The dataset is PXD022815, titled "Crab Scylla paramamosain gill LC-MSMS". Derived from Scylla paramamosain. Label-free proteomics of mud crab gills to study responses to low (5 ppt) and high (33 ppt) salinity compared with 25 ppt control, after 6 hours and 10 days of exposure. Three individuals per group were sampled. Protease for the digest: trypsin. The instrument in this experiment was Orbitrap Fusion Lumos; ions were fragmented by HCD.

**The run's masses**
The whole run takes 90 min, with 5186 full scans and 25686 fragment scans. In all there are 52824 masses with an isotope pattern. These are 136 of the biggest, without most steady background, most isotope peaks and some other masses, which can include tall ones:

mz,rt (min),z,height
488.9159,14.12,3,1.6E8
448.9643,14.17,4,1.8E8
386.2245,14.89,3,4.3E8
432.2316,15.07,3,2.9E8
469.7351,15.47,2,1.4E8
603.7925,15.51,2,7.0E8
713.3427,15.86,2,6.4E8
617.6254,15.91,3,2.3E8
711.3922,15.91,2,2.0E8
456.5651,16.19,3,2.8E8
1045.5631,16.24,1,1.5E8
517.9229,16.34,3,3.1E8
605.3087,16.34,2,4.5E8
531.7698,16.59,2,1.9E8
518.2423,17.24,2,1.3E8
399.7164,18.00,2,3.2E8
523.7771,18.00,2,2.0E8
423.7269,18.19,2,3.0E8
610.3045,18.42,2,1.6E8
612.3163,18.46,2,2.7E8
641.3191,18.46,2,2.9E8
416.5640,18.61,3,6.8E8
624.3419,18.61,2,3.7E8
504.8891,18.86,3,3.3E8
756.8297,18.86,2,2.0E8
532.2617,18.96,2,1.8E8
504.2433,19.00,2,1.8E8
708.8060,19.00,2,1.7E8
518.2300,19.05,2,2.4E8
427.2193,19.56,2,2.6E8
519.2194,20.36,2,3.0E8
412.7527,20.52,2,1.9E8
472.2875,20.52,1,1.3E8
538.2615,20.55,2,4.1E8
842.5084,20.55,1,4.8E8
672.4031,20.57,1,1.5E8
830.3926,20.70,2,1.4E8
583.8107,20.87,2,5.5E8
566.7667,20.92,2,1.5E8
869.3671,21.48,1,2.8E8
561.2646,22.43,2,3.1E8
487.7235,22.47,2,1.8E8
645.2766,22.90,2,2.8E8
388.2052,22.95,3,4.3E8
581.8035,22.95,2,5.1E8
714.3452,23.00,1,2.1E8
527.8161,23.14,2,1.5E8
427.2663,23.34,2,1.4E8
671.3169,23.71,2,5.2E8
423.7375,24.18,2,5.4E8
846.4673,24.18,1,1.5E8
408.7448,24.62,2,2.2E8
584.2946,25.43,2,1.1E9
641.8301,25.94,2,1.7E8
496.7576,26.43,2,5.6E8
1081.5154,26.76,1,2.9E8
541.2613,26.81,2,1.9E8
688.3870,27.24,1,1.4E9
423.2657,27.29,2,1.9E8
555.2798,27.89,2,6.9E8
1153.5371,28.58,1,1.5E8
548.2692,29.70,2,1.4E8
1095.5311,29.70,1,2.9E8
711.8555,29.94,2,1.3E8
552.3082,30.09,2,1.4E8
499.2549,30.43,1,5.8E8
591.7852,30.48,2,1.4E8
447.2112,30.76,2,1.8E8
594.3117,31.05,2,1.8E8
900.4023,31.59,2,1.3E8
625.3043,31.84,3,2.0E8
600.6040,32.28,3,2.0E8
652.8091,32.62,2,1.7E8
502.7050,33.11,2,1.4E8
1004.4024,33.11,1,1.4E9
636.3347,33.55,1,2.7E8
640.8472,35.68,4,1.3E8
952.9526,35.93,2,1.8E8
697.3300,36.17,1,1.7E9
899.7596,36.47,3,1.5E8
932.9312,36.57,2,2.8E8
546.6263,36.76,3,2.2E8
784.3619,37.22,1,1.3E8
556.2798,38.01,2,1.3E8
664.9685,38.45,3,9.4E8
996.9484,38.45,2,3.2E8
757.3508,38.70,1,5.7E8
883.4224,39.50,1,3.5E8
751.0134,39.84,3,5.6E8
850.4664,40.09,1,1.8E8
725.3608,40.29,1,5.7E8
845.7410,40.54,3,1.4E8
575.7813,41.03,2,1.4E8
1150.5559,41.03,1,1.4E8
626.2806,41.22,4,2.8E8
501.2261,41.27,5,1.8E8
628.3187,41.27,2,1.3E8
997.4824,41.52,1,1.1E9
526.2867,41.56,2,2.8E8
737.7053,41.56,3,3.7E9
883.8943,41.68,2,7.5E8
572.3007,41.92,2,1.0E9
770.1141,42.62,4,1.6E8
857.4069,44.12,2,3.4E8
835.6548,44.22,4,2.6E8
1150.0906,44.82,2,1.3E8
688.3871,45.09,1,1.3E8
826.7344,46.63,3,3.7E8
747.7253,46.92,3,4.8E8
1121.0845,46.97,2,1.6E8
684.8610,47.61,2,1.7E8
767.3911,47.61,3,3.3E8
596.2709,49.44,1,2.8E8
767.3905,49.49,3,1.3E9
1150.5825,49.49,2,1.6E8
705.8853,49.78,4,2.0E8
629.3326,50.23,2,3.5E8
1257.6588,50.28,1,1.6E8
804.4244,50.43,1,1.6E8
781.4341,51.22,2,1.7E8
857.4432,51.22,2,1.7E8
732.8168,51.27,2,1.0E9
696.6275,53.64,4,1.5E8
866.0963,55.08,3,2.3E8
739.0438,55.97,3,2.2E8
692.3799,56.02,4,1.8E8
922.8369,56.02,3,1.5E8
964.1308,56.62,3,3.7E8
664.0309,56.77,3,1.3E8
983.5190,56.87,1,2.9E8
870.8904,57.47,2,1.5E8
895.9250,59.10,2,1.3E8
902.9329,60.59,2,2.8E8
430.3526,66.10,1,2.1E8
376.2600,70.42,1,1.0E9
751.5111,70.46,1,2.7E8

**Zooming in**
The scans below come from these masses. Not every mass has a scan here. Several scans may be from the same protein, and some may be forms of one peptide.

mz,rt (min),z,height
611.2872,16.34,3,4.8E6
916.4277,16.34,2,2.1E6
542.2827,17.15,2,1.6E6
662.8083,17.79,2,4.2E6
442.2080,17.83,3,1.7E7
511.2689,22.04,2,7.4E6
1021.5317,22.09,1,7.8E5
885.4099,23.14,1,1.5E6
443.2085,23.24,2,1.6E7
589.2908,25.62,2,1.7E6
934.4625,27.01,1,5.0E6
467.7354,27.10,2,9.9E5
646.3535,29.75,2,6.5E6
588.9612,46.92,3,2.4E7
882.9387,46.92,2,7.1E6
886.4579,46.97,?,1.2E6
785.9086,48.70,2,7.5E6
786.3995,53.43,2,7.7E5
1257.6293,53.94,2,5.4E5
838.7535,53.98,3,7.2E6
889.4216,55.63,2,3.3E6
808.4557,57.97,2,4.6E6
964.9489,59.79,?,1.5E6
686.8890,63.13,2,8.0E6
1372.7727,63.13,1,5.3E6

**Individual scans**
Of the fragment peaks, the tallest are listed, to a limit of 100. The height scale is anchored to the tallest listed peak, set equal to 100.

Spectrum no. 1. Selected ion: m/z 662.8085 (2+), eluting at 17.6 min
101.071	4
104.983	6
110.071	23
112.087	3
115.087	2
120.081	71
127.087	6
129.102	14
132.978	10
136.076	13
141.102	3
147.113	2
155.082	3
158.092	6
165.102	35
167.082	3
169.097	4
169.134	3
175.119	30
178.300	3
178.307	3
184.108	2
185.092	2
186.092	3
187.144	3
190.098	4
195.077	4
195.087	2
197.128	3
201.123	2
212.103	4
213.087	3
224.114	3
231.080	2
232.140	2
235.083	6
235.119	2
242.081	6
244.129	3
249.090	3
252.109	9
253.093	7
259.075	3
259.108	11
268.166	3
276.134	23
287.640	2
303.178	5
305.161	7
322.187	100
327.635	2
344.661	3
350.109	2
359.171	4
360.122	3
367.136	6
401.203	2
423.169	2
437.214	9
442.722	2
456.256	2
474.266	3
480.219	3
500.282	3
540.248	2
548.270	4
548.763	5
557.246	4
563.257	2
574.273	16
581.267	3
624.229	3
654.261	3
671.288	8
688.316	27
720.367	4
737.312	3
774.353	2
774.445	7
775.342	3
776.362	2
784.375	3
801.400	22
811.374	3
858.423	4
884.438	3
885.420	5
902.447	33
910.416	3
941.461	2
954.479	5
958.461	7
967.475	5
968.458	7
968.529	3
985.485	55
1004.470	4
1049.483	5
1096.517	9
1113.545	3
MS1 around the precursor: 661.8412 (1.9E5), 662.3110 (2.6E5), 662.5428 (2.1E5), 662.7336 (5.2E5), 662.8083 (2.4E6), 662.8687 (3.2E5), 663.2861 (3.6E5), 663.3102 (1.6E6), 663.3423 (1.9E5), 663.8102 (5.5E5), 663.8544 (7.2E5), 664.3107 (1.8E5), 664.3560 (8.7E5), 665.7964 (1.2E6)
Sequences that fit:
  FQM[+15.9949]TLNHDFR | 99%
Source protein: Discoidal lipoprotein and beta-glucan binding protein (A0A7T1ND56)
Assigned peaks: [(175.119, "y1 +R"), (322.187, "y2 +F"), (437.214, "y3 +D"), (574.273, "y4 +H"), (688.316, "y5 +N"), (344.661, "y5²⁺"), (801.400, "y6 +L"), (401.203, "y6²⁺"), (902.447, "y7 +T"), (1049.483, "y8 +M[+15.9949]"), (276.134, "b2 +FQ"), (423.169, "b3 +M[+15.9949]"), (158.092, "y1-NH3"), (305.161, "y2-NH3"), (557.246, "y4-NH3"), (671.288, "y5-NH3"), (784.375, "y6-NH3"), (884.438, "y7-H2O"), (885.420, "y7-NH3"), (442.722, "y7-H2O²⁺"), (985.485, "y8-CH4SO"), (1113.545, "y9-CH4SO"), (259.108, "b2-NH3"), (359.171, "b3-CH4SO"), (224.114, "int. NH-CO"), (231.080, "int. M[+15.9949]T-H2O"), (249.090, "int. M[+15.9949]T"), (252.109, "int. NH"), (253.093, "int. HD"), (367.136, "int. NHD"), (480.219, "int. LNHD"), (101.071, "imm(Q)"), (110.071, "imm(H)"), (112.087, "imm(R-NH3)"), (120.081, "imm(F)")]

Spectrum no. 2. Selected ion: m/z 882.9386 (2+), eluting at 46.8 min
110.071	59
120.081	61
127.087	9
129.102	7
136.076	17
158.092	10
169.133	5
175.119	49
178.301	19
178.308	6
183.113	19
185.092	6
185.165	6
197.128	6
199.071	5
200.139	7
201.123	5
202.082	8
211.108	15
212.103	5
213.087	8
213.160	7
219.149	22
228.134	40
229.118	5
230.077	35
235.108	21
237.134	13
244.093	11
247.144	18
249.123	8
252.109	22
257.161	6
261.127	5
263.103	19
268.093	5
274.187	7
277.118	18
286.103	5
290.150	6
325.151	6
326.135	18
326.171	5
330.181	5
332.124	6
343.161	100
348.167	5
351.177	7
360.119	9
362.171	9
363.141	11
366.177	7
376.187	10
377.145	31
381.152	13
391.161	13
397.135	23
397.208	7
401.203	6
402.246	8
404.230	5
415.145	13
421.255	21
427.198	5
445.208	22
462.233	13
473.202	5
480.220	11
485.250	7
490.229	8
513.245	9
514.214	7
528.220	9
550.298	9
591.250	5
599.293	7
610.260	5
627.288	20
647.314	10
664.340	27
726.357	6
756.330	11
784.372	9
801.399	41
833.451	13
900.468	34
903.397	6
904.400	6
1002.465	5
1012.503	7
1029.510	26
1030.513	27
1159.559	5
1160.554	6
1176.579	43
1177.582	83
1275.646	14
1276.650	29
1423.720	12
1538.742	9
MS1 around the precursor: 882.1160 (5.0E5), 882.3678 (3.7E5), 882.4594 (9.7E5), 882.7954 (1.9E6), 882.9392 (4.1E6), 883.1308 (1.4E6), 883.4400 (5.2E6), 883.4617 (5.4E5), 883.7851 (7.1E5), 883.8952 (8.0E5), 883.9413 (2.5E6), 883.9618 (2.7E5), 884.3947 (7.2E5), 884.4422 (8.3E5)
Sequences that fit:
  LNDFVFEVHNEFVR | 99%
Source protein: Discoidal lipoprotein and beta-glucan binding protein (A0A7T1ND56)
Assigned peaks: [(175.119, "y1 +R"), (274.187, "y2 +V"), (421.255, "y3 +F"), (550.298, "y4 +E"), (664.340, "y5 +N"), (801.399, "y6 +H"), (900.468, "y7 +V"), (1029.510, "y8 +E"), (1176.579, "y9 +F"), (1275.646, "y10 +V"), (228.134, "b2 +LN"), (343.161, "b3 +D"), (490.229, "b4 +F"), (158.092, "y1-NH3"), (257.161, "y2-NH3"), (404.230, "y3-NH3"), (647.314, "y5-NH3"), (784.372, "y6-NH3"), (1159.559, "y9-NH3"), (211.108, "b2-NH3"), (325.151, "b3-H2O"), (326.135, "b3-NH3"), (473.202, "b4-NH3"), (599.293, "b10-H2O²⁺"), (200.139, "a2"), (462.233, "a4"), (201.123, "int. EV-CO"), (202.082, "int. ND-CO"), (219.149, "int. FV-CO"), (229.118, "int. EV"), (230.077, "int. ND"), (235.108, "int. DF-CO"), (237.134, "int. VH"), (244.093, "int. NE"), (247.144, "int. FV"), (249.123, "int. FE-CO"), (252.109, "int. HN"), (263.103, "int. DF"), (277.118, "int. FE"), (348.167, "int. EVH-H2O"), (351.177, "int. VHN"), (362.171, "int. DFV"), (363.141, "int. HNE-H2O"), (366.177, "int. EVH"), (376.187, "int. VFE"), (377.145, "int. NDF"), (381.152, "int. HNE"), (391.161, "int. NEF"), (480.220, "int. EVHN"), (513.245, "int. FEVH"), (528.220, "int. HNEF"), (110.071, "imm(H)"), (120.081, "imm(F)"), (1030.513, "y8 13C"), (1160.554, "y9-NH3 13C")]

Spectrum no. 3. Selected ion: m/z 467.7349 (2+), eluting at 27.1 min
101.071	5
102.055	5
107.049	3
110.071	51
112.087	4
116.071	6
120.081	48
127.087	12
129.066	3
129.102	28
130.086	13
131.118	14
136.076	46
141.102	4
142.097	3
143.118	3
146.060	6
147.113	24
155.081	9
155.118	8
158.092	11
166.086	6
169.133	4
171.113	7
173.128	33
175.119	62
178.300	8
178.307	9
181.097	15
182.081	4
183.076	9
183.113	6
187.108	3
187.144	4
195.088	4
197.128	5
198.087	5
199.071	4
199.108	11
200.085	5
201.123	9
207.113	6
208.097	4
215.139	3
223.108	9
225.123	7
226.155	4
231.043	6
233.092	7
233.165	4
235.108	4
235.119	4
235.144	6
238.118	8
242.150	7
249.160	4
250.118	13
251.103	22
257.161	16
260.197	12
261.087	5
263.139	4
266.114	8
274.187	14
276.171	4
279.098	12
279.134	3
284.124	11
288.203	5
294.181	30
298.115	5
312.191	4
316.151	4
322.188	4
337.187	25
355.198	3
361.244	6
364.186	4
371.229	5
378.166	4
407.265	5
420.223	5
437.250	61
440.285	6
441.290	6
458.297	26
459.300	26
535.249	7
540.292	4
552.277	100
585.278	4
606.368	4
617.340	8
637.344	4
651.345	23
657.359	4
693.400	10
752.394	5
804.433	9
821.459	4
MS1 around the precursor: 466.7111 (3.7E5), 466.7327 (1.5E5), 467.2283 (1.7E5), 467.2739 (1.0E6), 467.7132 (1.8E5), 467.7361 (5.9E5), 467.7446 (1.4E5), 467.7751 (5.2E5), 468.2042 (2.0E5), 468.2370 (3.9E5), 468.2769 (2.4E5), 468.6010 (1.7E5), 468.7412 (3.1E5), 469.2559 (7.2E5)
Sequences that fit:
  [-17.0265]-QATVDYVR | 99%
Source protein: Discoidal lipoprotein and beta-glucan binding protein (A0A7T1ND56)
Assigned peaks: [(175.119, "y1 +R"), (274.187, "y2 +V"), (437.250, "y3 +Y"), (552.277, "y4 +D"), (651.345, "y5 +V"), (752.394, "y6 +T"), (183.076, "b2 +[-17.0265]-QA"), (284.124, "b3 +T"), (158.092, "y1-NH3"), (257.161, "y2-NH3"), (420.223, "y3-NH3"), (535.249, "y4-NH3"), (266.114, "b3-H2O"), (155.081, "a2"), (316.151, "int. TVD"), (378.166, "int. VDY"), (101.071, "imm(Q)"), (112.087, "imm(R-NH3)"), (136.076, "imm(Y)")]

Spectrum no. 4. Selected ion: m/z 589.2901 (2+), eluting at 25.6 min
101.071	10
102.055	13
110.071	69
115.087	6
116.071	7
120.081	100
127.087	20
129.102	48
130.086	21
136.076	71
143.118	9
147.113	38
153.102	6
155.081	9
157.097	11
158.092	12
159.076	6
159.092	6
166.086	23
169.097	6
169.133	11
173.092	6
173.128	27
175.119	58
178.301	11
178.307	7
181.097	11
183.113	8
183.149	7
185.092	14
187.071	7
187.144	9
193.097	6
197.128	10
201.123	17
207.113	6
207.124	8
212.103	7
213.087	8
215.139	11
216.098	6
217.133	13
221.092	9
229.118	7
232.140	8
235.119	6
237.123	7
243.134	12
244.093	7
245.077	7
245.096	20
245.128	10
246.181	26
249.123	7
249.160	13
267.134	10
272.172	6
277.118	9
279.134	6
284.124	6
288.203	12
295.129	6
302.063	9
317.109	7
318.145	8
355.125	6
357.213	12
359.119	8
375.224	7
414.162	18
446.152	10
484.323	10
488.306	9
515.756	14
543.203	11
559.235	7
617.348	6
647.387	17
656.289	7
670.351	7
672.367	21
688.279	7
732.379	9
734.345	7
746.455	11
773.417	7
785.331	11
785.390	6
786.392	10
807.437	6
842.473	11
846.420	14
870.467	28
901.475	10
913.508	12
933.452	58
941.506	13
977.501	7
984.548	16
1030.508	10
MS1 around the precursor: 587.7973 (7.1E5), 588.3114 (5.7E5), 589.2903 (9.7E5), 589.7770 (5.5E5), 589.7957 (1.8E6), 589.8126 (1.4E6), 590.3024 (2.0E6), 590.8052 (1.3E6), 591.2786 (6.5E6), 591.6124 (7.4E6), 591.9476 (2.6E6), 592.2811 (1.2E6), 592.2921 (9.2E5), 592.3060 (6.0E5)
Sequences that fit:
  FPSNDELEVK | 99%
Source protein: Discoidal lipoprotein and beta-glucan binding protein (A0A7T1ND56)
Assigned peaks: [(147.113, "y1 +K"), (246.181, "y2 +V"), (375.224, "y3 +E"), (488.306, "y4 +L"), (617.348, "y5 +E"), (732.379, "y6 +D"), (846.420, "y7 +N"), (933.452, "y8 +S"), (1030.508, "y9 +P"), (515.756, "y9²⁺"), (245.128, "b2 +FP"), (129.102, "y1-H2O"), (130.086, "y1-NH3"), (357.213, "y3-H2O"), (217.133, "a2"), (317.109, "int. SND"), (359.119, "int. NDE"), (414.162, "int. PSND"), (446.152, "int. SNDE"), (543.203, "int. PSNDE"), (656.289, "int. PSNDEL"), (102.055, "imm(E)"), (120.081, "imm(F)")]

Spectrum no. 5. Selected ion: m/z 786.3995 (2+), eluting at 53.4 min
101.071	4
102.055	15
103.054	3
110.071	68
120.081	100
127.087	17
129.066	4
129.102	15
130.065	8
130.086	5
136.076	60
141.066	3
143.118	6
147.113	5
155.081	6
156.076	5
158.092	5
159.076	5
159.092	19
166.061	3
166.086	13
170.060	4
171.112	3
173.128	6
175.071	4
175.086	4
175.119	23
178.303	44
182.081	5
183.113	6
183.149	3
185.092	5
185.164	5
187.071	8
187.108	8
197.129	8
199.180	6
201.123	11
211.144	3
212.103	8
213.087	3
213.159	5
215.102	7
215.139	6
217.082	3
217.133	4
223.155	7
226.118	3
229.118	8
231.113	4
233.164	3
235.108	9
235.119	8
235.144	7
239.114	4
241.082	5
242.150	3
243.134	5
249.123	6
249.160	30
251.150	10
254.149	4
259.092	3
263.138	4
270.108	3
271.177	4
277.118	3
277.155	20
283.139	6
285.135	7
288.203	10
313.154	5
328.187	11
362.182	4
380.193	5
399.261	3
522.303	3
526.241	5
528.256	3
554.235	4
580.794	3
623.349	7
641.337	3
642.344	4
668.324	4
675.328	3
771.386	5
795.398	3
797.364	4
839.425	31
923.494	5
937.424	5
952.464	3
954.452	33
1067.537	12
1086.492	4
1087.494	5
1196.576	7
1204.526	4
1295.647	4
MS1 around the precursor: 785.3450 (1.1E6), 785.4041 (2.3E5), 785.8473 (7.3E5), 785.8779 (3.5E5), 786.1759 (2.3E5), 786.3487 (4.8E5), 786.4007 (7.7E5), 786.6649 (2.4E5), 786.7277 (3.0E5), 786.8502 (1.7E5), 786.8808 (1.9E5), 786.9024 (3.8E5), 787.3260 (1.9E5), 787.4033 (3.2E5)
Sequences that fit:
  LYVEIN[+0.9840]SETSFLR | 99%
Source protein: Discoidal lipoprotein and beta-glucan binding protein (A0A7T1ND56)
Assigned peaks: [(175.119, "y1 +R"), (288.203, "y2 +L"), (522.303, "y4 +SF"), (623.349, "y5 +T"), (839.425, "y7 +SE"), (954.452, "y8 +N[+0.9840]"), (1067.537, "y9 +I"), (1196.576, "y10 +E"), (1295.647, "y11 +V"), (277.155, "b2 +LY"), (158.092, "y1-NH3"), (271.177, "y2-NH3"), (937.424, "y8-NH3"), (249.160, "a2"), (102.055, "imm(E)"), (120.081, "imm(F)"), (136.076, "imm(Y)")]

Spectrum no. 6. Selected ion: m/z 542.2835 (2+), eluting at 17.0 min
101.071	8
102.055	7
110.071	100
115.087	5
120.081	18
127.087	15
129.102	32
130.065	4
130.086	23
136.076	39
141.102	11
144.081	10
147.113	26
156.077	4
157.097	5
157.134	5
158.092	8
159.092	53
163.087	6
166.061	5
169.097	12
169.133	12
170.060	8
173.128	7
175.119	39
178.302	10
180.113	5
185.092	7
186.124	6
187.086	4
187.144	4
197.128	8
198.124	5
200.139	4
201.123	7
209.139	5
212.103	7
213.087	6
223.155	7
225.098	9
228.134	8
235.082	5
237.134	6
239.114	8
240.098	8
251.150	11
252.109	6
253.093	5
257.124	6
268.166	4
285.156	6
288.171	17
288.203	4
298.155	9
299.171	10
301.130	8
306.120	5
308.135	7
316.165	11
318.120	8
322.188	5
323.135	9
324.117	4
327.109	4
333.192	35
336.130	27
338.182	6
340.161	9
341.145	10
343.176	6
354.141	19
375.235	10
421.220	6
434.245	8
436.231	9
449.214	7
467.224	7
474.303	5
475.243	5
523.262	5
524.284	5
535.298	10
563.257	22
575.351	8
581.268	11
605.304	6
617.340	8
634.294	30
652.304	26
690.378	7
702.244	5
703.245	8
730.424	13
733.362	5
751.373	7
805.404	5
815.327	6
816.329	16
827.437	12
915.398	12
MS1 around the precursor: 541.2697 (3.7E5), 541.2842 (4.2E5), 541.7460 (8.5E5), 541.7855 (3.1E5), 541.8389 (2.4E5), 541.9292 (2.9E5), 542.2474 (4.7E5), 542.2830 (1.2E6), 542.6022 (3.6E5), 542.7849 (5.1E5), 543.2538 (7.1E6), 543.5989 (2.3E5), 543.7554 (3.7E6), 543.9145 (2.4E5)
Sequences that fit:
  ESHLNAVWK | 99%
Source protein: Discoidal lipoprotein and beta-glucan binding protein (A0A7T1ND56)
Assigned peaks: [(147.113, "y1 +K"), (333.192, "y2 +W"), (617.340, "y5 +NAV"), (730.424, "y6 +L"), (434.245, "y7²⁺ +H"), (354.141, "b3 +ESH"), (467.224, "b4 +L"), (581.268, "b5 +N"), (652.304, "b6 +A"), (751.373, "b7 +V"), (129.102, "y1-H2O"), (130.086, "y1-NH3"), (316.165, "y2-NH3"), (336.130, "b3-H2O"), (449.214, "b4-H2O"), (563.257, "b5-H2O"), (634.294, "b6-H2O"), (733.362, "b7-H2O"), (102.055, "a1"), (285.156, "int. NAV"), (299.171, "int. LNA"), (338.182, "int. SHL"), (436.231, "int. HLNA"), (110.071, "imm(H)"), (159.092, "imm(W)")]

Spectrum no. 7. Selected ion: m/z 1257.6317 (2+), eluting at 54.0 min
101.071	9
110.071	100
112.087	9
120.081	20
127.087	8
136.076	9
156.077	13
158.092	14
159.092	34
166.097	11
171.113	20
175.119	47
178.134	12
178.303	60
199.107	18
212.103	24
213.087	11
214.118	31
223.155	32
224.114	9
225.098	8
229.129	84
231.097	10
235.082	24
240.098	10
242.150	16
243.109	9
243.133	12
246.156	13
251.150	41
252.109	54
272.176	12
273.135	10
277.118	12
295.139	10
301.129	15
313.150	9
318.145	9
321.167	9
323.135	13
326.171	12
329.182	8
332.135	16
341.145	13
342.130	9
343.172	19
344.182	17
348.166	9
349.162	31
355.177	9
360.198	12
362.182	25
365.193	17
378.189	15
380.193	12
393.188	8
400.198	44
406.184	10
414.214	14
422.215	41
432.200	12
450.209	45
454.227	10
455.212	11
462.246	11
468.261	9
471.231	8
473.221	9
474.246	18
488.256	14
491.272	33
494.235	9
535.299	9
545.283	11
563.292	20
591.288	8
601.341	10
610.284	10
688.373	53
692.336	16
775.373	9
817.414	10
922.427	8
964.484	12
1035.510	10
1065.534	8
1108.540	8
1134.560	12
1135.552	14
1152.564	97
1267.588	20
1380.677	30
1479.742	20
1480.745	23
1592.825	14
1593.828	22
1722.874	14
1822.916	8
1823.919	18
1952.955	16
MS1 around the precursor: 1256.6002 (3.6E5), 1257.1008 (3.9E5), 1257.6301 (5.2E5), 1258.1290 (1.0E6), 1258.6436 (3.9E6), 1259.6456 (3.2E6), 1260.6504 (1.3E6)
Sequences that fit:
  TPNHLETELVLDSTFESLQNAR | 99%
Source protein: Discoidal lipoprotein and beta-glucan binding protein (A0A7T1ND56)
Assigned peaks: [(175.119, "y1 +R"), (246.156, "y2 +A"), (360.198, "y3 +N"), (488.256, "y4 +Q"), (601.341, "y5 +L"), (688.373, "y6 +S"), (817.414, "y7 +E"), (964.484, "y8 +F"), (1065.534, "y9 +T"), (1152.564, "y10 +S"), (1267.588, "y11 +D"), (1380.677, "y12 +L"), (1479.742, "y13 +V"), (1592.825, "y14 +L"), (1822.916, "y16 +TE"), (199.107, "b2 +TP"), (313.150, "b3 +N"), (450.209, "b4 +H"), (563.292, "b5 +L"), (692.336, "b6 +E"), (922.427, "b8 +TE"), (1035.510, "b9 +L"), (158.092, "y1-NH3"), (229.129, "y2-NH3"), (343.172, "y3-NH3"), (471.231, "y4-NH3"), (295.139, "b3-H2O"), (432.200, "b4-H2O"), (545.283, "b5-H2O"), (775.373, "b7-H2O"), (171.113, "a2"), (422.215, "a4"), (535.299, "a5"), (212.103, "int. PN"), (213.087, "int. ET-H2O"), (223.155, "int. HL-CO"), (224.114, "int. NH-CO"), (231.097, "int. ET"), (242.150, "int. LQ"), (243.109, "int. QN"), (243.133, "int. LE"), (251.150, "int. HL"), (252.109, "int. NH"), (277.118, "int. FE"), (326.171, "int. LET-H2O"), (329.182, "int. SLQ"), (344.182, "int. LET"), (349.162, "int. PNH"), (362.182, "int. HLE-H2O"), (365.193, "int. NHL"), (380.193, "int. HLE"), (462.246, "int. PNHL"), (473.221, "int. LETE"), (494.235, "int. NHLE"), (591.288, "int. PNHLE"), (101.071, "imm(Q)"), (110.071, "imm(H)"), (112.087, "imm(R-NH3)"), (120.081, "imm(F)"), (1480.745, "y13 13C"), (1593.828, "y14 13C")]

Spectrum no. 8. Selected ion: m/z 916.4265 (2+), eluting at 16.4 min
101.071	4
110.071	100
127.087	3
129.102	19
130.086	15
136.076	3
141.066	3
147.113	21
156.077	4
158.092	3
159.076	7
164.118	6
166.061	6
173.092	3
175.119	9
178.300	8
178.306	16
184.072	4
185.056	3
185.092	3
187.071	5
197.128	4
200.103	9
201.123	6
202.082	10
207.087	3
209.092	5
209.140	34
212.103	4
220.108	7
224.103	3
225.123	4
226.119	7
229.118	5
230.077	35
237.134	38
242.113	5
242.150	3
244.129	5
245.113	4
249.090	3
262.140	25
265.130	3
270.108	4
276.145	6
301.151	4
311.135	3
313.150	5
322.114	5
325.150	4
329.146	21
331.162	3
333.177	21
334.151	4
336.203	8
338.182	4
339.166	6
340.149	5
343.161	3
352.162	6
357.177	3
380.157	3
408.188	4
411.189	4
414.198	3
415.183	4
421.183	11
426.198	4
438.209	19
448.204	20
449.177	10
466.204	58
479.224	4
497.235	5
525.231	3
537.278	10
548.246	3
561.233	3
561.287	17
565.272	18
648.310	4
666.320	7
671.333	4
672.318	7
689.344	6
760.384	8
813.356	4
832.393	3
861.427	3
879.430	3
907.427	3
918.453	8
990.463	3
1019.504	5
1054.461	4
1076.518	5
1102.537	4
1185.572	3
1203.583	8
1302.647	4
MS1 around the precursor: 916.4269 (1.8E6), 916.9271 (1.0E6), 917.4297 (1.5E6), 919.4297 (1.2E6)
Sequences that fit:
  NDVHVTM[+15.9949]TGTAQLDADK | 99%
Source protein: Discoidal lipoprotein and beta-glucan binding protein (A0A7T1ND56)
Assigned peaks: [(147.113, "y1 +K"), (262.140, "y2 +D"), (333.177, "y3 +A"), (448.204, "y4 +D"), (561.287, "y5 +L"), (689.344, "y6 +Q"), (760.384, "y7 +A"), (861.427, "y8 +T"), (918.453, "y9 +G"), (1019.504, "y10 +T"), (230.077, "b2 +ND"), (329.146, "b3 +V"), (466.204, "b4 +H"), (565.272, "b5 +V"), (666.320, "b6 +T"), (813.356, "b7 +M[+15.9949]"), (129.102, "y1-H2O"), (130.086, "y1-NH3"), (244.129, "y2-H2O"), (245.113, "y2-NH3"), (671.333, "y6-H2O"), (672.318, "y6-NH3"), (1102.537, "y11-CH4SO"), (1203.583, "y12-CH4SO"), (1302.647, "y13-CH4SO"), (311.135, "b3-H2O"), (449.177, "b4-NH3"), (548.246, "b5-NH3"), (648.310, "b6-H2O"), (1054.461, "b10-H2O"), (202.082, "a2"), (301.151, "a3"), (438.209, "a4"), (537.278, "a5"), (907.427, "prec-H2O²⁺"), (141.066, "int. TG-H2O"), (159.076, "int. TG"), (173.092, "int. TA"), (187.071, "int. DA"), (200.103, "int. AQ"), (201.123, "int. VT"), (209.140, "int. VH-CO"), (229.118, "int. LD"), (237.134, "int. VH"), (242.150, "int. QL"), (249.090, "int. TM[+15.9949]"), (331.162, "int. TGTA"), (336.203, "int. VHV"), (338.182, "int. HVT"), (352.162, "int. DVH"), (357.177, "int. QLD"), (415.183, "int. LDAD"), (101.071, "imm(Q)"), (110.071, "imm(H)")]

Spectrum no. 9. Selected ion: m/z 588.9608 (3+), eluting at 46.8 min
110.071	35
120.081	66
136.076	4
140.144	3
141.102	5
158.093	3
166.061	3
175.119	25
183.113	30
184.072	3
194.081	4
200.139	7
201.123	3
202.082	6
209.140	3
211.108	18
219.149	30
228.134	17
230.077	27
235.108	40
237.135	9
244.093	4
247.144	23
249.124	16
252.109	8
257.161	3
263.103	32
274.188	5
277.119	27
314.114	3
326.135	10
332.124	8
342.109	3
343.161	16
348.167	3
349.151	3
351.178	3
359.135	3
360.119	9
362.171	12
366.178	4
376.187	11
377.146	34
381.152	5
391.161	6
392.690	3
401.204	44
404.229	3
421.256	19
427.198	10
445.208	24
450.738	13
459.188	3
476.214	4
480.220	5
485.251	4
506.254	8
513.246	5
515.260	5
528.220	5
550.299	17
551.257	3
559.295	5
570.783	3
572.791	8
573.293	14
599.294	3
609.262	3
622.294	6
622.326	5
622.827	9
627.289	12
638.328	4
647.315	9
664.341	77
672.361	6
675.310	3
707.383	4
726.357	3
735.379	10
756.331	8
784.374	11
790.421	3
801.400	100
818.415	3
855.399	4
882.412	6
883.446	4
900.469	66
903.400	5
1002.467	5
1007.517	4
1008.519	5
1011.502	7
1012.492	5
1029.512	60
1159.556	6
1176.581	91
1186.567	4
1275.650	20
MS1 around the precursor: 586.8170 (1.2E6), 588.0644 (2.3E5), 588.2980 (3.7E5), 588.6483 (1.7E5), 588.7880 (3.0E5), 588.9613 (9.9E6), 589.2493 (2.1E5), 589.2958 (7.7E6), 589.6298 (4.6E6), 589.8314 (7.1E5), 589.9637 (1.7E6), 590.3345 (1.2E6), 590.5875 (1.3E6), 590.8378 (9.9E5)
The same neutral mass as scan 2, at another charge and at about the same time. Recurring here: that scan's y3, y4, y5, y6, y7, y8, y9 and y10.
Sequences that fit:
  LNDFVFEVHNEFVR | 99%
Source protein: Discoidal lipoprotein and beta-glucan binding protein (A0A7T1ND56)
Assigned peaks: [(175.119, "y1 +R"), (274.188, "y2 +V"), (421.256, "y3 +F"), (550.299, "y4 +E"), (664.341, "y5 +N"), (801.400, "y6 +H"), (401.204, "y6²⁺"), (900.469, "y7 +V"), (450.738, "y7²⁺"), (1029.512, "y8 +E"), (515.260, "y8²⁺"), (1176.581, "y9 +F"), (1275.650, "y10 +V"), (638.328, "y10²⁺"), (228.134, "b2 +LN"), (343.161, "b3 +D"), (158.093, "y1-NH3"), (257.161, "y2-NH3"), (404.229, "y3-NH3"), (647.315, "y5-NH3"), (784.374, "y6-NH3"), (392.690, "y6-NH3²⁺"), (883.446, "y7-NH3"), (1011.502, "y8-H2O"), (1012.492, "y8-NH3"), (506.254, "y8-H2O²⁺"), (1159.556, "y9-NH3"), (211.108, "b2-NH3"), (326.135, "b3-NH3"), (599.294, "b10-H2O²⁺"), (200.139, "a2"), (202.082, "int. ND-CO"), (209.140, "int. VH-CO"), (219.149, "int. FV-CO"), (230.077, "int. ND"), (235.108, "int. DF-CO"), (237.135, "int. VH"), (244.093, "int. NE"), (247.144, "int. FV"), (249.124, "int. FE-CO"), (252.109, "int. HN"), (263.103, "int. DF"), (277.119, "int. FE"), (348.167, "int. EVH-H2O"), (351.178, "int. VHN"), (362.171, "int. DFV"), (366.178, "int. EVH"), (376.187, "int. VFE"), (377.146, "int. NDF"), (381.152, "int. HNE"), (391.161, "int. NEF"), (476.214, "int. NDFV"), (480.220, "int. EVHN"), (513.246, "int. FEVH"), (528.220, "int. HNEF"), (110.071, "imm(H)"), (120.081, "imm(F)")]

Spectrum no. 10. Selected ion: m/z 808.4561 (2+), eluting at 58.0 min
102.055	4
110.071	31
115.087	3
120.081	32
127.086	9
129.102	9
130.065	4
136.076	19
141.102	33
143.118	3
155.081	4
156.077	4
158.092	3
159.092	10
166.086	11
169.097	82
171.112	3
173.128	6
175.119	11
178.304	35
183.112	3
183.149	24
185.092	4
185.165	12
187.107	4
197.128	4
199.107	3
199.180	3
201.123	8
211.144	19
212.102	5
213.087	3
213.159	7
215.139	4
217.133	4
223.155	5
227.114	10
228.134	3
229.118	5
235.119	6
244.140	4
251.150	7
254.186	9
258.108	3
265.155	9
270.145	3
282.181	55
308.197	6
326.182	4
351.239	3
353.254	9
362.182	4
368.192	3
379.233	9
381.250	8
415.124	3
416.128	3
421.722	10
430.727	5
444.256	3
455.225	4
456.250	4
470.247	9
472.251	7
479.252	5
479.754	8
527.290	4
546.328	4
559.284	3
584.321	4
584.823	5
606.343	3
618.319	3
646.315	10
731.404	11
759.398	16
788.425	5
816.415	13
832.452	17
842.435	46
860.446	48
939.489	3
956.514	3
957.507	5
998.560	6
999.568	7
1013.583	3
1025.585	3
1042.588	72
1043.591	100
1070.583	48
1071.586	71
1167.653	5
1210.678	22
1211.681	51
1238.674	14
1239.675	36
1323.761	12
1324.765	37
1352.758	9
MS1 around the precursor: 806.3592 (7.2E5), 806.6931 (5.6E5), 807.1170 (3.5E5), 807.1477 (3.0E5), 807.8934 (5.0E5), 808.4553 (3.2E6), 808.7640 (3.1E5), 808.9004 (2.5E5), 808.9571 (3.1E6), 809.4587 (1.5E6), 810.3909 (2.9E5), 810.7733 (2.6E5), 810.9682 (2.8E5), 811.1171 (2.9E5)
Sequences that fit:
  SRVESSLTPLPALVF | 99%
Source protein: Discoidal lipoprotein and beta-glucan binding protein (A0A7T1ND56)
Assigned peaks: [(166.086, "y1 +F"), (265.155, "y2 +V"), (546.328, "y5 +PAL"), (244.140, "b2 +SR"), (472.251, "b4 +VE"), (559.284, "b5 +S"), (646.315, "b6 +S"), (759.398, "b7 +L"), (860.446, "b8 +T"), (430.727, "b8²⁺"), (957.507, "b9 +P"), (479.252, "b9²⁺"), (1070.583, "b10 +L"), (584.321, "b11²⁺ +P"), (1238.674, "b12 +A"), (227.114, "b2-NH3"), (326.182, "b3-NH3"), (455.225, "b4-NH3"), (842.435, "b8-H2O"), (421.722, "b8-H2O²⁺"), (939.489, "b9-H2O"), (470.247, "b9-H2O²⁺"), (444.256, "a4"), (618.319, "a6"), (731.404, "a7"), (832.452, "a8"), (1042.588, "a10"), (1210.678, "a12"), (282.181, "int. LPA"), (308.197, "int. PLP"), (379.233, "int. PLPA"), (381.250, "int. PALV"), (102.055, "imm(E)"), (120.081, "imm(F)"), (584.823, "b11²⁺ 13C")]

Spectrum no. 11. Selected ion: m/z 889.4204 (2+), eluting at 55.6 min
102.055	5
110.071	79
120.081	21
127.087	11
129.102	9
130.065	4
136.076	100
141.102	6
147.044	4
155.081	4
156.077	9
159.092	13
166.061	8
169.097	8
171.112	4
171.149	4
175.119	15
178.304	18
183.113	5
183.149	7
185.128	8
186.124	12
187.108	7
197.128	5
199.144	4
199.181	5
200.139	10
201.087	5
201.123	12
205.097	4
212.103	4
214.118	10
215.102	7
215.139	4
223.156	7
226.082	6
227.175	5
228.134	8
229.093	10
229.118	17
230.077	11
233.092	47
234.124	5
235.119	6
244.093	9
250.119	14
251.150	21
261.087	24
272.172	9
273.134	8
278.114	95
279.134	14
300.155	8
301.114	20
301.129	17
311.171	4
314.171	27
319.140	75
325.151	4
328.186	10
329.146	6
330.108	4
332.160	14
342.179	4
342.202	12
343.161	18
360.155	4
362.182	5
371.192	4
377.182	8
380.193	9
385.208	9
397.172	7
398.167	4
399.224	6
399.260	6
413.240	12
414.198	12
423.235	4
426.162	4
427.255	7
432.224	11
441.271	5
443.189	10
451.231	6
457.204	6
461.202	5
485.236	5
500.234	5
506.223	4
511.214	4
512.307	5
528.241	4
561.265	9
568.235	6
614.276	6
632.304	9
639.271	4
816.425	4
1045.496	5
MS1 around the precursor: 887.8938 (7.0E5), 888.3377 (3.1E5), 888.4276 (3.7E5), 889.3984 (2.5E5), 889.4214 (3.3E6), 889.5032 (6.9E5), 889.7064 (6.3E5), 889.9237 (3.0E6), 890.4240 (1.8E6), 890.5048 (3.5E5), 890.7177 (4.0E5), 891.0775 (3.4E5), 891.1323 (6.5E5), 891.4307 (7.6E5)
Sequences that fit:
  YNVENINDALAEIHY | 99%
Source protein: Discoidal lipoprotein and beta-glucan binding protein (A0A7T1ND56)
Assigned peaks: [(319.140, "y2 +HY"), (432.224, "y3 +I"), (561.265, "y4 +E"), (632.304, "y5 +A"), (816.425, "y7 +AL"), (1045.496, "y9 +ND"), (278.114, "b2 +YN"), (377.182, "b3 +V"), (506.223, "b4 +E"), (301.129, "y2-H2O"), (261.087, "b2-NH3"), (360.155, "b3-NH3"), (250.119, "a2"), (300.155, "int. DAL"), (301.114, "int. NDA"), (314.171, "int. LAE"), (325.151, "int. NVE-H2O"), (342.179, "int. NIN"), (343.161, "int. NVE"), (362.182, "int. EIH-H2O"), (371.192, "int. DALA"), (380.193, "int. EIH"), (385.208, "int. ALAE"), (414.198, "int. INDA"), (427.255, "int. LAEI"), (451.231, "int. AEIH"), (457.204, "int. NVEN"), (102.055, "imm(E)"), (110.071, "imm(H)"), (136.076, "imm(Y)")]

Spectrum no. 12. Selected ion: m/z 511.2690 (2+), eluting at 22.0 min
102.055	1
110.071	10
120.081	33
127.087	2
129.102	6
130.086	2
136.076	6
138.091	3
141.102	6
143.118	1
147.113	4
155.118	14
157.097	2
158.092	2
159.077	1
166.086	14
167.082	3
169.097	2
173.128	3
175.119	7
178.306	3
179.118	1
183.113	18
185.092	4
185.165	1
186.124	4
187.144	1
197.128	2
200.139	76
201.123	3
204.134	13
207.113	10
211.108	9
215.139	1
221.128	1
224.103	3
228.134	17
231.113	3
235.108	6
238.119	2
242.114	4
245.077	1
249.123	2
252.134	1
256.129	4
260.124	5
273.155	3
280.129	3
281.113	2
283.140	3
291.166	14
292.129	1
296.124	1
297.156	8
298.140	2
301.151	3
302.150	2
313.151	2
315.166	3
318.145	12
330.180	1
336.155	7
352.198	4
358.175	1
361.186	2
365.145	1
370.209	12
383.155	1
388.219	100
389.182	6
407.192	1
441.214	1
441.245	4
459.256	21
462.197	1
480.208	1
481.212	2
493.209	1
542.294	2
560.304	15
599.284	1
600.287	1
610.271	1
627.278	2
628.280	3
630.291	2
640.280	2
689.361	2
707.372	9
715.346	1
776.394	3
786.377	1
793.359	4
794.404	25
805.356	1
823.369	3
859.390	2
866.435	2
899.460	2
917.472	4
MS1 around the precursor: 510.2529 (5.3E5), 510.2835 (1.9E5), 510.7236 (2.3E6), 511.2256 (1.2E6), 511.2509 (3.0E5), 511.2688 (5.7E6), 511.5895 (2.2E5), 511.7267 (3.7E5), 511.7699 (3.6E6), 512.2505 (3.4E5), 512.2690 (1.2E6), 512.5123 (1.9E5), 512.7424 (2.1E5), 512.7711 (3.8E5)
Sequences that fit:
  NLSFTAPSGK | 99%
Source protein: Discoidal lipoprotein and beta-glucan binding protein (A0A7T1ND56)
Assigned peaks: [(147.113, "y1 +K"), (204.134, "y2 +G"), (291.166, "y3 +S"), (388.219, "y4 +P"), (459.256, "y5 +A"), (560.304, "y6 +T"), (707.372, "y7 +F"), (794.404, "y8 +S"), (228.134, "b2 +NL"), (315.166, "b3 +S"), (129.102, "y1-H2O"), (130.086, "y1-NH3"), (186.124, "y2-H2O"), (273.155, "y3-H2O"), (370.209, "y4-H2O"), (441.245, "y5-H2O"), (221.128, "y5-H2O²⁺"), (542.294, "y6-H2O"), (689.361, "y7-H2O"), (776.394, "y8-H2O"), (211.108, "b2-NH3"), (297.156, "b3-H2O"), (298.140, "b3-NH3"), (200.139, "a2"), (141.102, "int. AP-CO"), (157.097, "int. PS-CO"), (167.082, "int. PS-H2O"), (169.097, "int. AP"), (173.128, "int. LS-CO"), (183.113, "int. LS-H2O"), (185.092, "int. PS"), (201.123, "int. LS"), (207.113, "int. SF-CO"), (224.103, "int. PSG-H2O"), (231.113, "int. FT-H2O"), (235.108, "int. SF"), (238.119, "int. APS-H2O"), (242.114, "int. PSG"), (249.123, "int. FT"), (256.129, "int. APS"), (313.151, "int. APSG"), (318.145, "int. SFT-H2O"), (336.155, "int. SFT"), (407.192, "int. SFTA"), (120.081, "imm(F)")]

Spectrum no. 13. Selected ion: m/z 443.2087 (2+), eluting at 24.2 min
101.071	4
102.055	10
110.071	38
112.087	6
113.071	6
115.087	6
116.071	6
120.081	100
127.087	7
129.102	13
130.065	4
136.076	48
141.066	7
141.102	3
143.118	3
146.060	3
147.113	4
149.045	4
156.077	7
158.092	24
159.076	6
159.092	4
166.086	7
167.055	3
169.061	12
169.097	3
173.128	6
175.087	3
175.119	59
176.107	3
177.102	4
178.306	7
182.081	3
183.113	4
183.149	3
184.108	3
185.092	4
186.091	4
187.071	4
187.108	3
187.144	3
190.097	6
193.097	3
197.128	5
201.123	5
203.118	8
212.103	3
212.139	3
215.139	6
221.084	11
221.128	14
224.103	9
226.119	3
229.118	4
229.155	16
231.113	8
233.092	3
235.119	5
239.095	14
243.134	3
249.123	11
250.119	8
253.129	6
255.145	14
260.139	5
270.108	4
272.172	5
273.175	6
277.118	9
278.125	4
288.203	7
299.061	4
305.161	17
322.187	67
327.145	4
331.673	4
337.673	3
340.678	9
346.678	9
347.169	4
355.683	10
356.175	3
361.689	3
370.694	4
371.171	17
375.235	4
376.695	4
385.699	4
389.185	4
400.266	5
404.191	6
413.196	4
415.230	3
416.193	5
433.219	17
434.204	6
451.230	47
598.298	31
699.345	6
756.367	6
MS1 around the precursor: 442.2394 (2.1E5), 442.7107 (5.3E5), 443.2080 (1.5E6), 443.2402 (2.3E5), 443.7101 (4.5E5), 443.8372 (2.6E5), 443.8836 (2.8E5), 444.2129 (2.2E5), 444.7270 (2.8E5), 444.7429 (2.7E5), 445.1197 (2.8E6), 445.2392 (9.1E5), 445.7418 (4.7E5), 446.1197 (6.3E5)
Sequences that fit:
  EGTFEFR | 99%
Source protein: Discoidal lipoprotein and beta-glucan binding protein (A0A7T1ND56)
Assigned peaks: [(175.119, "y1 +R"), (322.187, "y2 +F"), (451.230, "y3 +E"), (598.298, "y4 +F"), (699.345, "y5 +T"), (756.367, "y6 +G"), (187.071, "b2 +EG"), (158.092, "y1-NH3"), (305.161, "y2-NH3"), (433.219, "y3-H2O"), (169.061, "b2-H2O"), (270.108, "b3-H2O"), (102.055, "a1"), (159.076, "a2"), (434.204, "prec-H2O²⁺"), (221.128, "int. TF-CO"), (231.113, "int. TF-H2O"), (249.123, "int. TF"), (277.118, "int. FE"), (112.087, "imm(R-NH3)"), (120.081, "imm(F)")]

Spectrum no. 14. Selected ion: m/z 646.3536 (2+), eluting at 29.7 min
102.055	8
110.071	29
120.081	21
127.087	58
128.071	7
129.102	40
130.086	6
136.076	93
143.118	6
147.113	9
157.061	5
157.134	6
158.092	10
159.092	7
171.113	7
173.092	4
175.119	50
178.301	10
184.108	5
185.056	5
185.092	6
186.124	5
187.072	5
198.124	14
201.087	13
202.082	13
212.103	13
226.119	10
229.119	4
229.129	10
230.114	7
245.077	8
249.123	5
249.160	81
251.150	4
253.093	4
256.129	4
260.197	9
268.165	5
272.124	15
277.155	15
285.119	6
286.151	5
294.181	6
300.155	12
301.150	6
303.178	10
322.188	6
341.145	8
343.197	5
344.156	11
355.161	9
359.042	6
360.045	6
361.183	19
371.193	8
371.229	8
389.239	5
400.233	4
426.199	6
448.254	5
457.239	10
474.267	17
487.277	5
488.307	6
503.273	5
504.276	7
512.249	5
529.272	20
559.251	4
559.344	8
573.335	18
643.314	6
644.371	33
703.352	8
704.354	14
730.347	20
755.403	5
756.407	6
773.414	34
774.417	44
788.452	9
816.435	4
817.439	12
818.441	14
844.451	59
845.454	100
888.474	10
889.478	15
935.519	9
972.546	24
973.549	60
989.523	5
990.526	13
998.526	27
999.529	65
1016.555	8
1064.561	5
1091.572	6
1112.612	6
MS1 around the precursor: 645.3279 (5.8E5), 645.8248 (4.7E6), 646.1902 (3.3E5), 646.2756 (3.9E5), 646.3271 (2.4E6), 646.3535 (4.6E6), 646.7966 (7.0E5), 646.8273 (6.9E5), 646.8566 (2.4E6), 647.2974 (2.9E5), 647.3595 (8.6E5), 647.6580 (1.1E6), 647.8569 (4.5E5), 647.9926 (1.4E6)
Sequences that fit:
  YIK[+43.0058]AEAVIGER | 85%
  something else | 15%
Source protein: Discoidal lipoprotein and beta-glucan binding protein (A0A7T1ND56)
Assigned peaks: [(175.119, "y1 +R"), (361.183, "y3 +GE"), (474.267, "y4 +I"), (573.335, "y5 +V"), (644.371, "y6 +A"), (773.414, "y7 +E"), (844.451, "y8 +A"), (277.155, "b2 +YI"), (448.254, "b3 +K[+43.0058]"), (818.441, "b7"), (158.092, "y1-NH3"), (286.151, "y2-H2O"), (344.156, "y3-NH3"), (457.239, "y4-NH3"), (755.403, "y7-H2O"), (998.526, "y9-NH3"), (249.160, "a2"), (272.124, "int. AEA"), (300.155, "int. EAV"), (371.193, "int. AEAV"), (102.055, "imm(E)"), (136.076, "imm(Y)")]

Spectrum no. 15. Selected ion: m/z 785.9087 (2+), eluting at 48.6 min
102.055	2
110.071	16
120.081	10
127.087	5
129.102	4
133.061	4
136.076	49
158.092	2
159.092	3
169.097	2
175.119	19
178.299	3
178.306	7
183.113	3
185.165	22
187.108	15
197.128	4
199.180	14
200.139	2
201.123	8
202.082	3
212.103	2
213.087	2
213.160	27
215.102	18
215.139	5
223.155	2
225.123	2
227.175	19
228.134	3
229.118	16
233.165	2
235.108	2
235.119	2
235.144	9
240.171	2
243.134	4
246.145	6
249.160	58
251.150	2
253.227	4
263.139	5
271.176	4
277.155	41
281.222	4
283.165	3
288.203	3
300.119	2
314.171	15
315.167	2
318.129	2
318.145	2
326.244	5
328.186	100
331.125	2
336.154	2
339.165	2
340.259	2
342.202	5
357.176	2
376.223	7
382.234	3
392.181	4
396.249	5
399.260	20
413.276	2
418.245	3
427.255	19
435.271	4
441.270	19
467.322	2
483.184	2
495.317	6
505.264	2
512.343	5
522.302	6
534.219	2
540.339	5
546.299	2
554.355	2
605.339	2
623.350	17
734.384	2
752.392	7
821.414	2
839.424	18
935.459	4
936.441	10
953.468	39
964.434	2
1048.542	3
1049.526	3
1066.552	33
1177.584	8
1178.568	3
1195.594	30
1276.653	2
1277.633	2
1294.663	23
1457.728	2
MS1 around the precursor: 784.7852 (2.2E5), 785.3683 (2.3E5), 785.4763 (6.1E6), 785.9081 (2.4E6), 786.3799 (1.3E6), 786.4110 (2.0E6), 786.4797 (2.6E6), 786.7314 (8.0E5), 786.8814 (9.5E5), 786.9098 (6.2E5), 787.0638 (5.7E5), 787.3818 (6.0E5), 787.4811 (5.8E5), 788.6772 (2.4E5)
Relative to scan 5, this peptide measures about 0.98 Da lighter. Shared peaks include scan 5's b2, y1, y2, y4, y5 and y7. Moved by the same mass: that scan's y8 to 953.468, y9 to 1066.552, y10 to 1195.594, y11 to 1294.663.
Sequences that fit:
  LYVEINSETSFLR | 99%
Source protein: Discoidal lipoprotein and beta-glucan binding protein (A0A7T1ND56)
Assigned peaks: [(175.119, "y1 +R"), (288.203, "y2 +L"), (435.271, "y3 +F"), (522.302, "y4 +S"), (623.350, "y5 +T"), (752.392, "y6 +E"), (839.424, "y7 +S"), (953.468, "y8 +N"), (1066.552, "y9 +I"), (1195.594, "y10 +E"), (1294.663, "y11 +V"), (1457.728, "y12 +Y"), (277.155, "b2 +LY"), (376.223, "b3 +V"), (505.264, "b4 +E"), (158.092, "y1-NH3"), (271.176, "y2-NH3"), (418.245, "y3-NH3"), (605.339, "y5-H2O"), (734.384, "y6-H2O"), (821.414, "y7-H2O"), (935.459, "y8-H2O"), (936.441, "y8-NH3"), (1048.542, "y9-H2O"), (1177.584, "y10-H2O"), (1178.568, "y10-NH3"), (1276.653, "y11-H2O"), (1277.633, "y11-NH3"), (249.160, "a2"), (200.139, "int. IN-CO"), (201.123, "int. VE-CO"), (202.082, "int. NS"), (215.139, "int. EI-CO"), (225.123, "int. EI-H2O"), (228.134, "int. IN"), (229.118, "int. VE"), (235.108, "int. SF"), (235.144, "int. YV-CO"), (243.134, "int. EI"), (263.139, "int. YV"), (300.119, "int. SET-H2O"), (315.167, "int. INS"), (318.129, "int. SET"), (318.145, "int. TSF-H2O"), (331.125, "int. NSE"), (336.154, "int. TSF"), (339.165, "int. EIN-H2O"), (342.202, "int. VEI"), (357.176, "int. EIN"), (392.181, "int. YVE"), (102.055, "imm(E)"), (120.081, "imm(F)"), (136.076, "imm(Y)")]

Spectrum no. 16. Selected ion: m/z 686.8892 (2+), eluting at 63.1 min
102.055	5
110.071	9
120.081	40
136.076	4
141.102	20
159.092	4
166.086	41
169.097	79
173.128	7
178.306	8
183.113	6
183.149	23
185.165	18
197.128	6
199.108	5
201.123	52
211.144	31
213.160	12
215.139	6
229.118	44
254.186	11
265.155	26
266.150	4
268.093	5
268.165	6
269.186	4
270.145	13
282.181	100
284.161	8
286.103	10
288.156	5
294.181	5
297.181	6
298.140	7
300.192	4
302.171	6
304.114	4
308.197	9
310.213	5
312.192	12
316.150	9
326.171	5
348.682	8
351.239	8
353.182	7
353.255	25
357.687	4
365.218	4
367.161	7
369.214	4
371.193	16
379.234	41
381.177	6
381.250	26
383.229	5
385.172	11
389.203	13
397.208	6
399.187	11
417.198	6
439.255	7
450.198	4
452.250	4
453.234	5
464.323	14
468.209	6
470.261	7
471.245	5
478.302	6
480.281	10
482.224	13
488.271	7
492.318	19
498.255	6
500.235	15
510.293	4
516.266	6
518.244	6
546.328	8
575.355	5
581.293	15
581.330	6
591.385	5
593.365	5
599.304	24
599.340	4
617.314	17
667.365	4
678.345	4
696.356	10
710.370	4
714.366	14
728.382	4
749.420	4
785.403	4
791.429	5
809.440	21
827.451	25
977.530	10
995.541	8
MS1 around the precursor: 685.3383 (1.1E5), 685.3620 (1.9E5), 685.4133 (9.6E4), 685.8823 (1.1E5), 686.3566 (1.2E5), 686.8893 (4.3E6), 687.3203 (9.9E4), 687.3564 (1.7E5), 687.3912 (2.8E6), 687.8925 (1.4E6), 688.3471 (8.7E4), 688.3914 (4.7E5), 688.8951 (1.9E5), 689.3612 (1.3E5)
Compared with scan 10, the neutral mass is about 243.13 Da lighter. Shared peaks include that scan's y1, y2 and y5. Shifted by that mass: scan 10's b4 to 229.118 (b2 here), b5 to 316.150 (b3 here), b7 to 516.266 (b5 here), b8 to 617.314 (b6 here), b9 to 714.366 (b7 here).
Sequences that fit:
  VESSLTPLPALVF | 99%
Source protein: Discoidal lipoprotein and beta-glucan binding protein (A0A7T1ND56)
Assigned peaks: [(166.086, "y1 +F"), (265.155, "y2 +V"), (546.328, "y5 +PAL"), (229.118, "b2 +VE"), (316.150, "b3 +S"), (516.266, "b5 +SL"), (617.314, "b6 +T"), (714.366, "b7 +P"), (827.451, "b8 +L"), (995.541, "b10 +PA"), (298.140, "b3-H2O"), (385.172, "b4-H2O"), (498.255, "b5-H2O"), (599.304, "b6-H2O"), (696.356, "b7-H2O"), (809.440, "b8-H2O"), (977.530, "b10-H2O"), (201.123, "a2"), (288.156, "a3"), (488.271, "a5"), (282.181, "int. LPA"), (284.161, "int. SLT-H2O"), (286.103, "int. ESS-H2O"), (294.181, "int. LTP-H2O"), (302.171, "int. SLT"), (304.114, "int. ESS"), (308.197, "int. PLP"), (312.192, "int. LTP"), (379.234, "int. PLPA"), (381.250, "int. PALV"), (389.203, "int. SSLT"), (417.198, "int. ESSL"), (492.318, "int. PLPAL"), (591.385, "int. PLPALV"), (102.055, "imm(E)"), (120.081, "imm(F)")]

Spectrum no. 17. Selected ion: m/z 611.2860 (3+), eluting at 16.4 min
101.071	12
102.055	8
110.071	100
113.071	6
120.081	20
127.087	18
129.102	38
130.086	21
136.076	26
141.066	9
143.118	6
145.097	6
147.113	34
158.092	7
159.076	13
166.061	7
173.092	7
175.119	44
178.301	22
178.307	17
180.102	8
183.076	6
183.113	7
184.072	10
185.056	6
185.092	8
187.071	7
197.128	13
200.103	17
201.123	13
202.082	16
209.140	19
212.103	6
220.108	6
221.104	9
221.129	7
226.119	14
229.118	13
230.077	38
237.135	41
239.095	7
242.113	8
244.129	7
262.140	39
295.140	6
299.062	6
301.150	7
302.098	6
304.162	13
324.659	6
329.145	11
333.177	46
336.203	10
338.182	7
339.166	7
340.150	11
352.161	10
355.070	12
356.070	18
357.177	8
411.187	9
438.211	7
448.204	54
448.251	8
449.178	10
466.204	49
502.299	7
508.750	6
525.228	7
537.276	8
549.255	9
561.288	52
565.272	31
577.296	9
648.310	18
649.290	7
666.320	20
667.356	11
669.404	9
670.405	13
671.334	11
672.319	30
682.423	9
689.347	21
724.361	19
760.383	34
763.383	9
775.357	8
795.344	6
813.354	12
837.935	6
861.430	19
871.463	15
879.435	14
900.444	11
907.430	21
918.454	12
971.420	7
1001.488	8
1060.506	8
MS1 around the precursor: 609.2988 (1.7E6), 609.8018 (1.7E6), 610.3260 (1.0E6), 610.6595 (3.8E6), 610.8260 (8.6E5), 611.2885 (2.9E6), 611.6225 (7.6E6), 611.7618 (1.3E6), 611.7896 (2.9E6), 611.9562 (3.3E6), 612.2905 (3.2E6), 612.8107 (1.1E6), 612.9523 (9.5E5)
Same neutral mass as scan 8, in a different charge state and at about the same time. The peaks in common include that scan's y2, y3, y4, y5, y6, y7, y8 and y9.
Sequences that fit:
  NDVHVTM[+15.9949]TGTAQLDADK | 99%
Source protein: Discoidal lipoprotein and beta-glucan binding protein (A0A7T1ND56)
Assigned peaks: [(147.113, "y1 +K"), (262.140, "y2 +D"), (333.177, "y3 +A"), (448.204, "y4 +D"), (561.288, "y5 +L"), (689.347, "y6 +Q"), (760.383, "y7 +A"), (861.430, "y8 +T"), (918.454, "y9 +G"), (230.077, "b2 +ND"), (329.145, "b3 +V"), (466.204, "b4 +H"), (565.272, "b5 +V"), (666.320, "b6 +T"), (813.354, "b7 +M[+15.9949]"), (971.420, "b9 +TG"), (129.102, "y1-H2O"), (130.086, "y1-NH3"), (244.129, "y2-H2O"), (671.334, "y6-H2O"), (672.319, "y6-NH3"), (900.444, "y9-H2O"), (1001.488, "y10-H2O"), (449.178, "b4-NH3"), (648.310, "b6-H2O"), (649.290, "b6-NH3"), (324.659, "b6-H2O²⁺"), (795.344, "b7-H2O"), (907.430, "b9-CH4SO"), (202.082, "a2"), (301.150, "a3"), (438.211, "a4"), (537.276, "a5"), (141.066, "int. TG-H2O"), (145.097, "int. TA-CO"), (159.076, "int. TG"), (173.092, "int. TA"), (183.113, "int. VT-H2O"), (187.071, "int. DA"), (200.103, "int. AQ"), (201.123, "int. VT"), (209.140, "int. VH-CO"), (229.118, "int. LD"), (237.135, "int. VH"), (302.098, "int. DAD"), (336.203, "int. VHV"), (338.182, "int. HVT"), (352.161, "int. DVH"), (357.177, "int. QLD"), (101.071, "imm(Q)"), (110.071, "imm(H)")]

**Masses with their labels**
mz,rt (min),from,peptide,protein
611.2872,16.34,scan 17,NDVHVTM[+15.9949]TGTAQLDADK,Discoidal lipoprotein and beta-glucan binding protein (A0A7T1ND56)
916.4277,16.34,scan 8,NDVHVTM[+15.9949]TGTAQLDADK,Discoidal lipoprotein and beta-glucan binding protein (A0A7T1ND56)
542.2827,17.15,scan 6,ESHLNAVWK,Discoidal lipoprotein and beta-glucan binding protein (A0A7T1ND56)
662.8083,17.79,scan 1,FQM[+15.9949]TLNHDFR,Discoidal lipoprotein and beta-glucan binding protein (A0A7T1ND56)
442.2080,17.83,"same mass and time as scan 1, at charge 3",FQM[+15.9949]TLNHDFR,Discoidal lipoprotein and beta-glucan binding protein (A0A7T1ND56)
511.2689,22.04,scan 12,NLSFTAPSGK,Discoidal lipoprotein and beta-glucan binding protein (A0A7T1ND56)
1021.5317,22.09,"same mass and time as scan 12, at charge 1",NLSFTAPSGK,Discoidal lipoprotein and beta-glucan binding protein (A0A7T1ND56)
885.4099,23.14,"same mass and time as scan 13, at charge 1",EGTFEFR,Discoidal lipoprotein and beta-glucan binding protein (A0A7T1ND56)
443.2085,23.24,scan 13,EGTFEFR,Discoidal lipoprotein and beta-glucan binding protein (A0A7T1ND56)
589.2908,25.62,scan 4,FPSNDELEVK,Discoidal lipoprotein and beta-glucan binding protein (A0A7T1ND56)
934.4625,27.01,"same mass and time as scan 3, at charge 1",[-17.0265]-QATVDYVR,Discoidal lipoprotein and beta-glucan binding protein (A0A7T1ND56)
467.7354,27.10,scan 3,[-17.0265]-QATVDYVR,Discoidal lipoprotein and beta-glucan binding protein (A0A7T1ND56)
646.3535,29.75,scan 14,YIK[+43.0058]AEAVIGER,Discoidal lipoprotein and beta-glucan binding protein (A0A7T1ND56)
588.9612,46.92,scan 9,LNDFVFEVHNEFVR,Discoidal lipoprotein and beta-glucan binding protein (A0A7T1ND56)
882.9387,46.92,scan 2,LNDFVFEVHNEFVR,Discoidal lipoprotein and beta-glucan binding protein (A0A7T1ND56)
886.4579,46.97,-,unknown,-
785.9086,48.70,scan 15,LYVEINSETSFLR,Discoidal lipoprotein and beta-glucan binding protein (A0A7T1ND56)
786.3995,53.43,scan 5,LYVEIN[+0.9840]SETSFLR,Discoidal lipoprotein and beta-glucan binding protein (A0A7T1ND56)
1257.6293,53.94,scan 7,TPNHLETELVLDSTFESLQNAR,Discoidal lipoprotein and beta-glucan binding protein (A0A7T1ND56)
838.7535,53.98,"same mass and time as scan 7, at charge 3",TPNHLETELVLDSTFESLQNAR,Discoidal lipoprotein and beta-glucan binding protein (A0A7T1ND56)
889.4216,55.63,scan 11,YNVENINDALAEIHY,Discoidal lipoprotein and beta-glucan binding protein (A0A7T1ND56)
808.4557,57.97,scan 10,SRVESSLTPLPALVF,Discoidal lipoprotein and beta-glucan binding protein (A0A7T1ND56)
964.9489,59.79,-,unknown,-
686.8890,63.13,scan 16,VESSLTPLPALVF,Discoidal lipoprotein and beta-glucan binding protein (A0A7T1ND56)
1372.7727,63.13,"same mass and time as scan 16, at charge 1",VESSLTPLPALVF,Discoidal lipoprotein and beta-glucan binding protein (A0A7T1ND56)

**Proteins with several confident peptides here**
- Scans 1, 2, 3, 4, 5, 6, 7, 8, 9, 10, 11, 12, 13, 14, 15, 16 and 17: 14 peptides of Discoidal lipoprotein and beta-glucan binding protein (A0A7T1ND56). These scans cover residues 3601-3610, 3616-3635, 3663-3677, 3698-3719, 3834-3858, 3862-3871, 3920-3932, 3950-3970, 3979-3993 and 4050-4059 of its 4831 residues.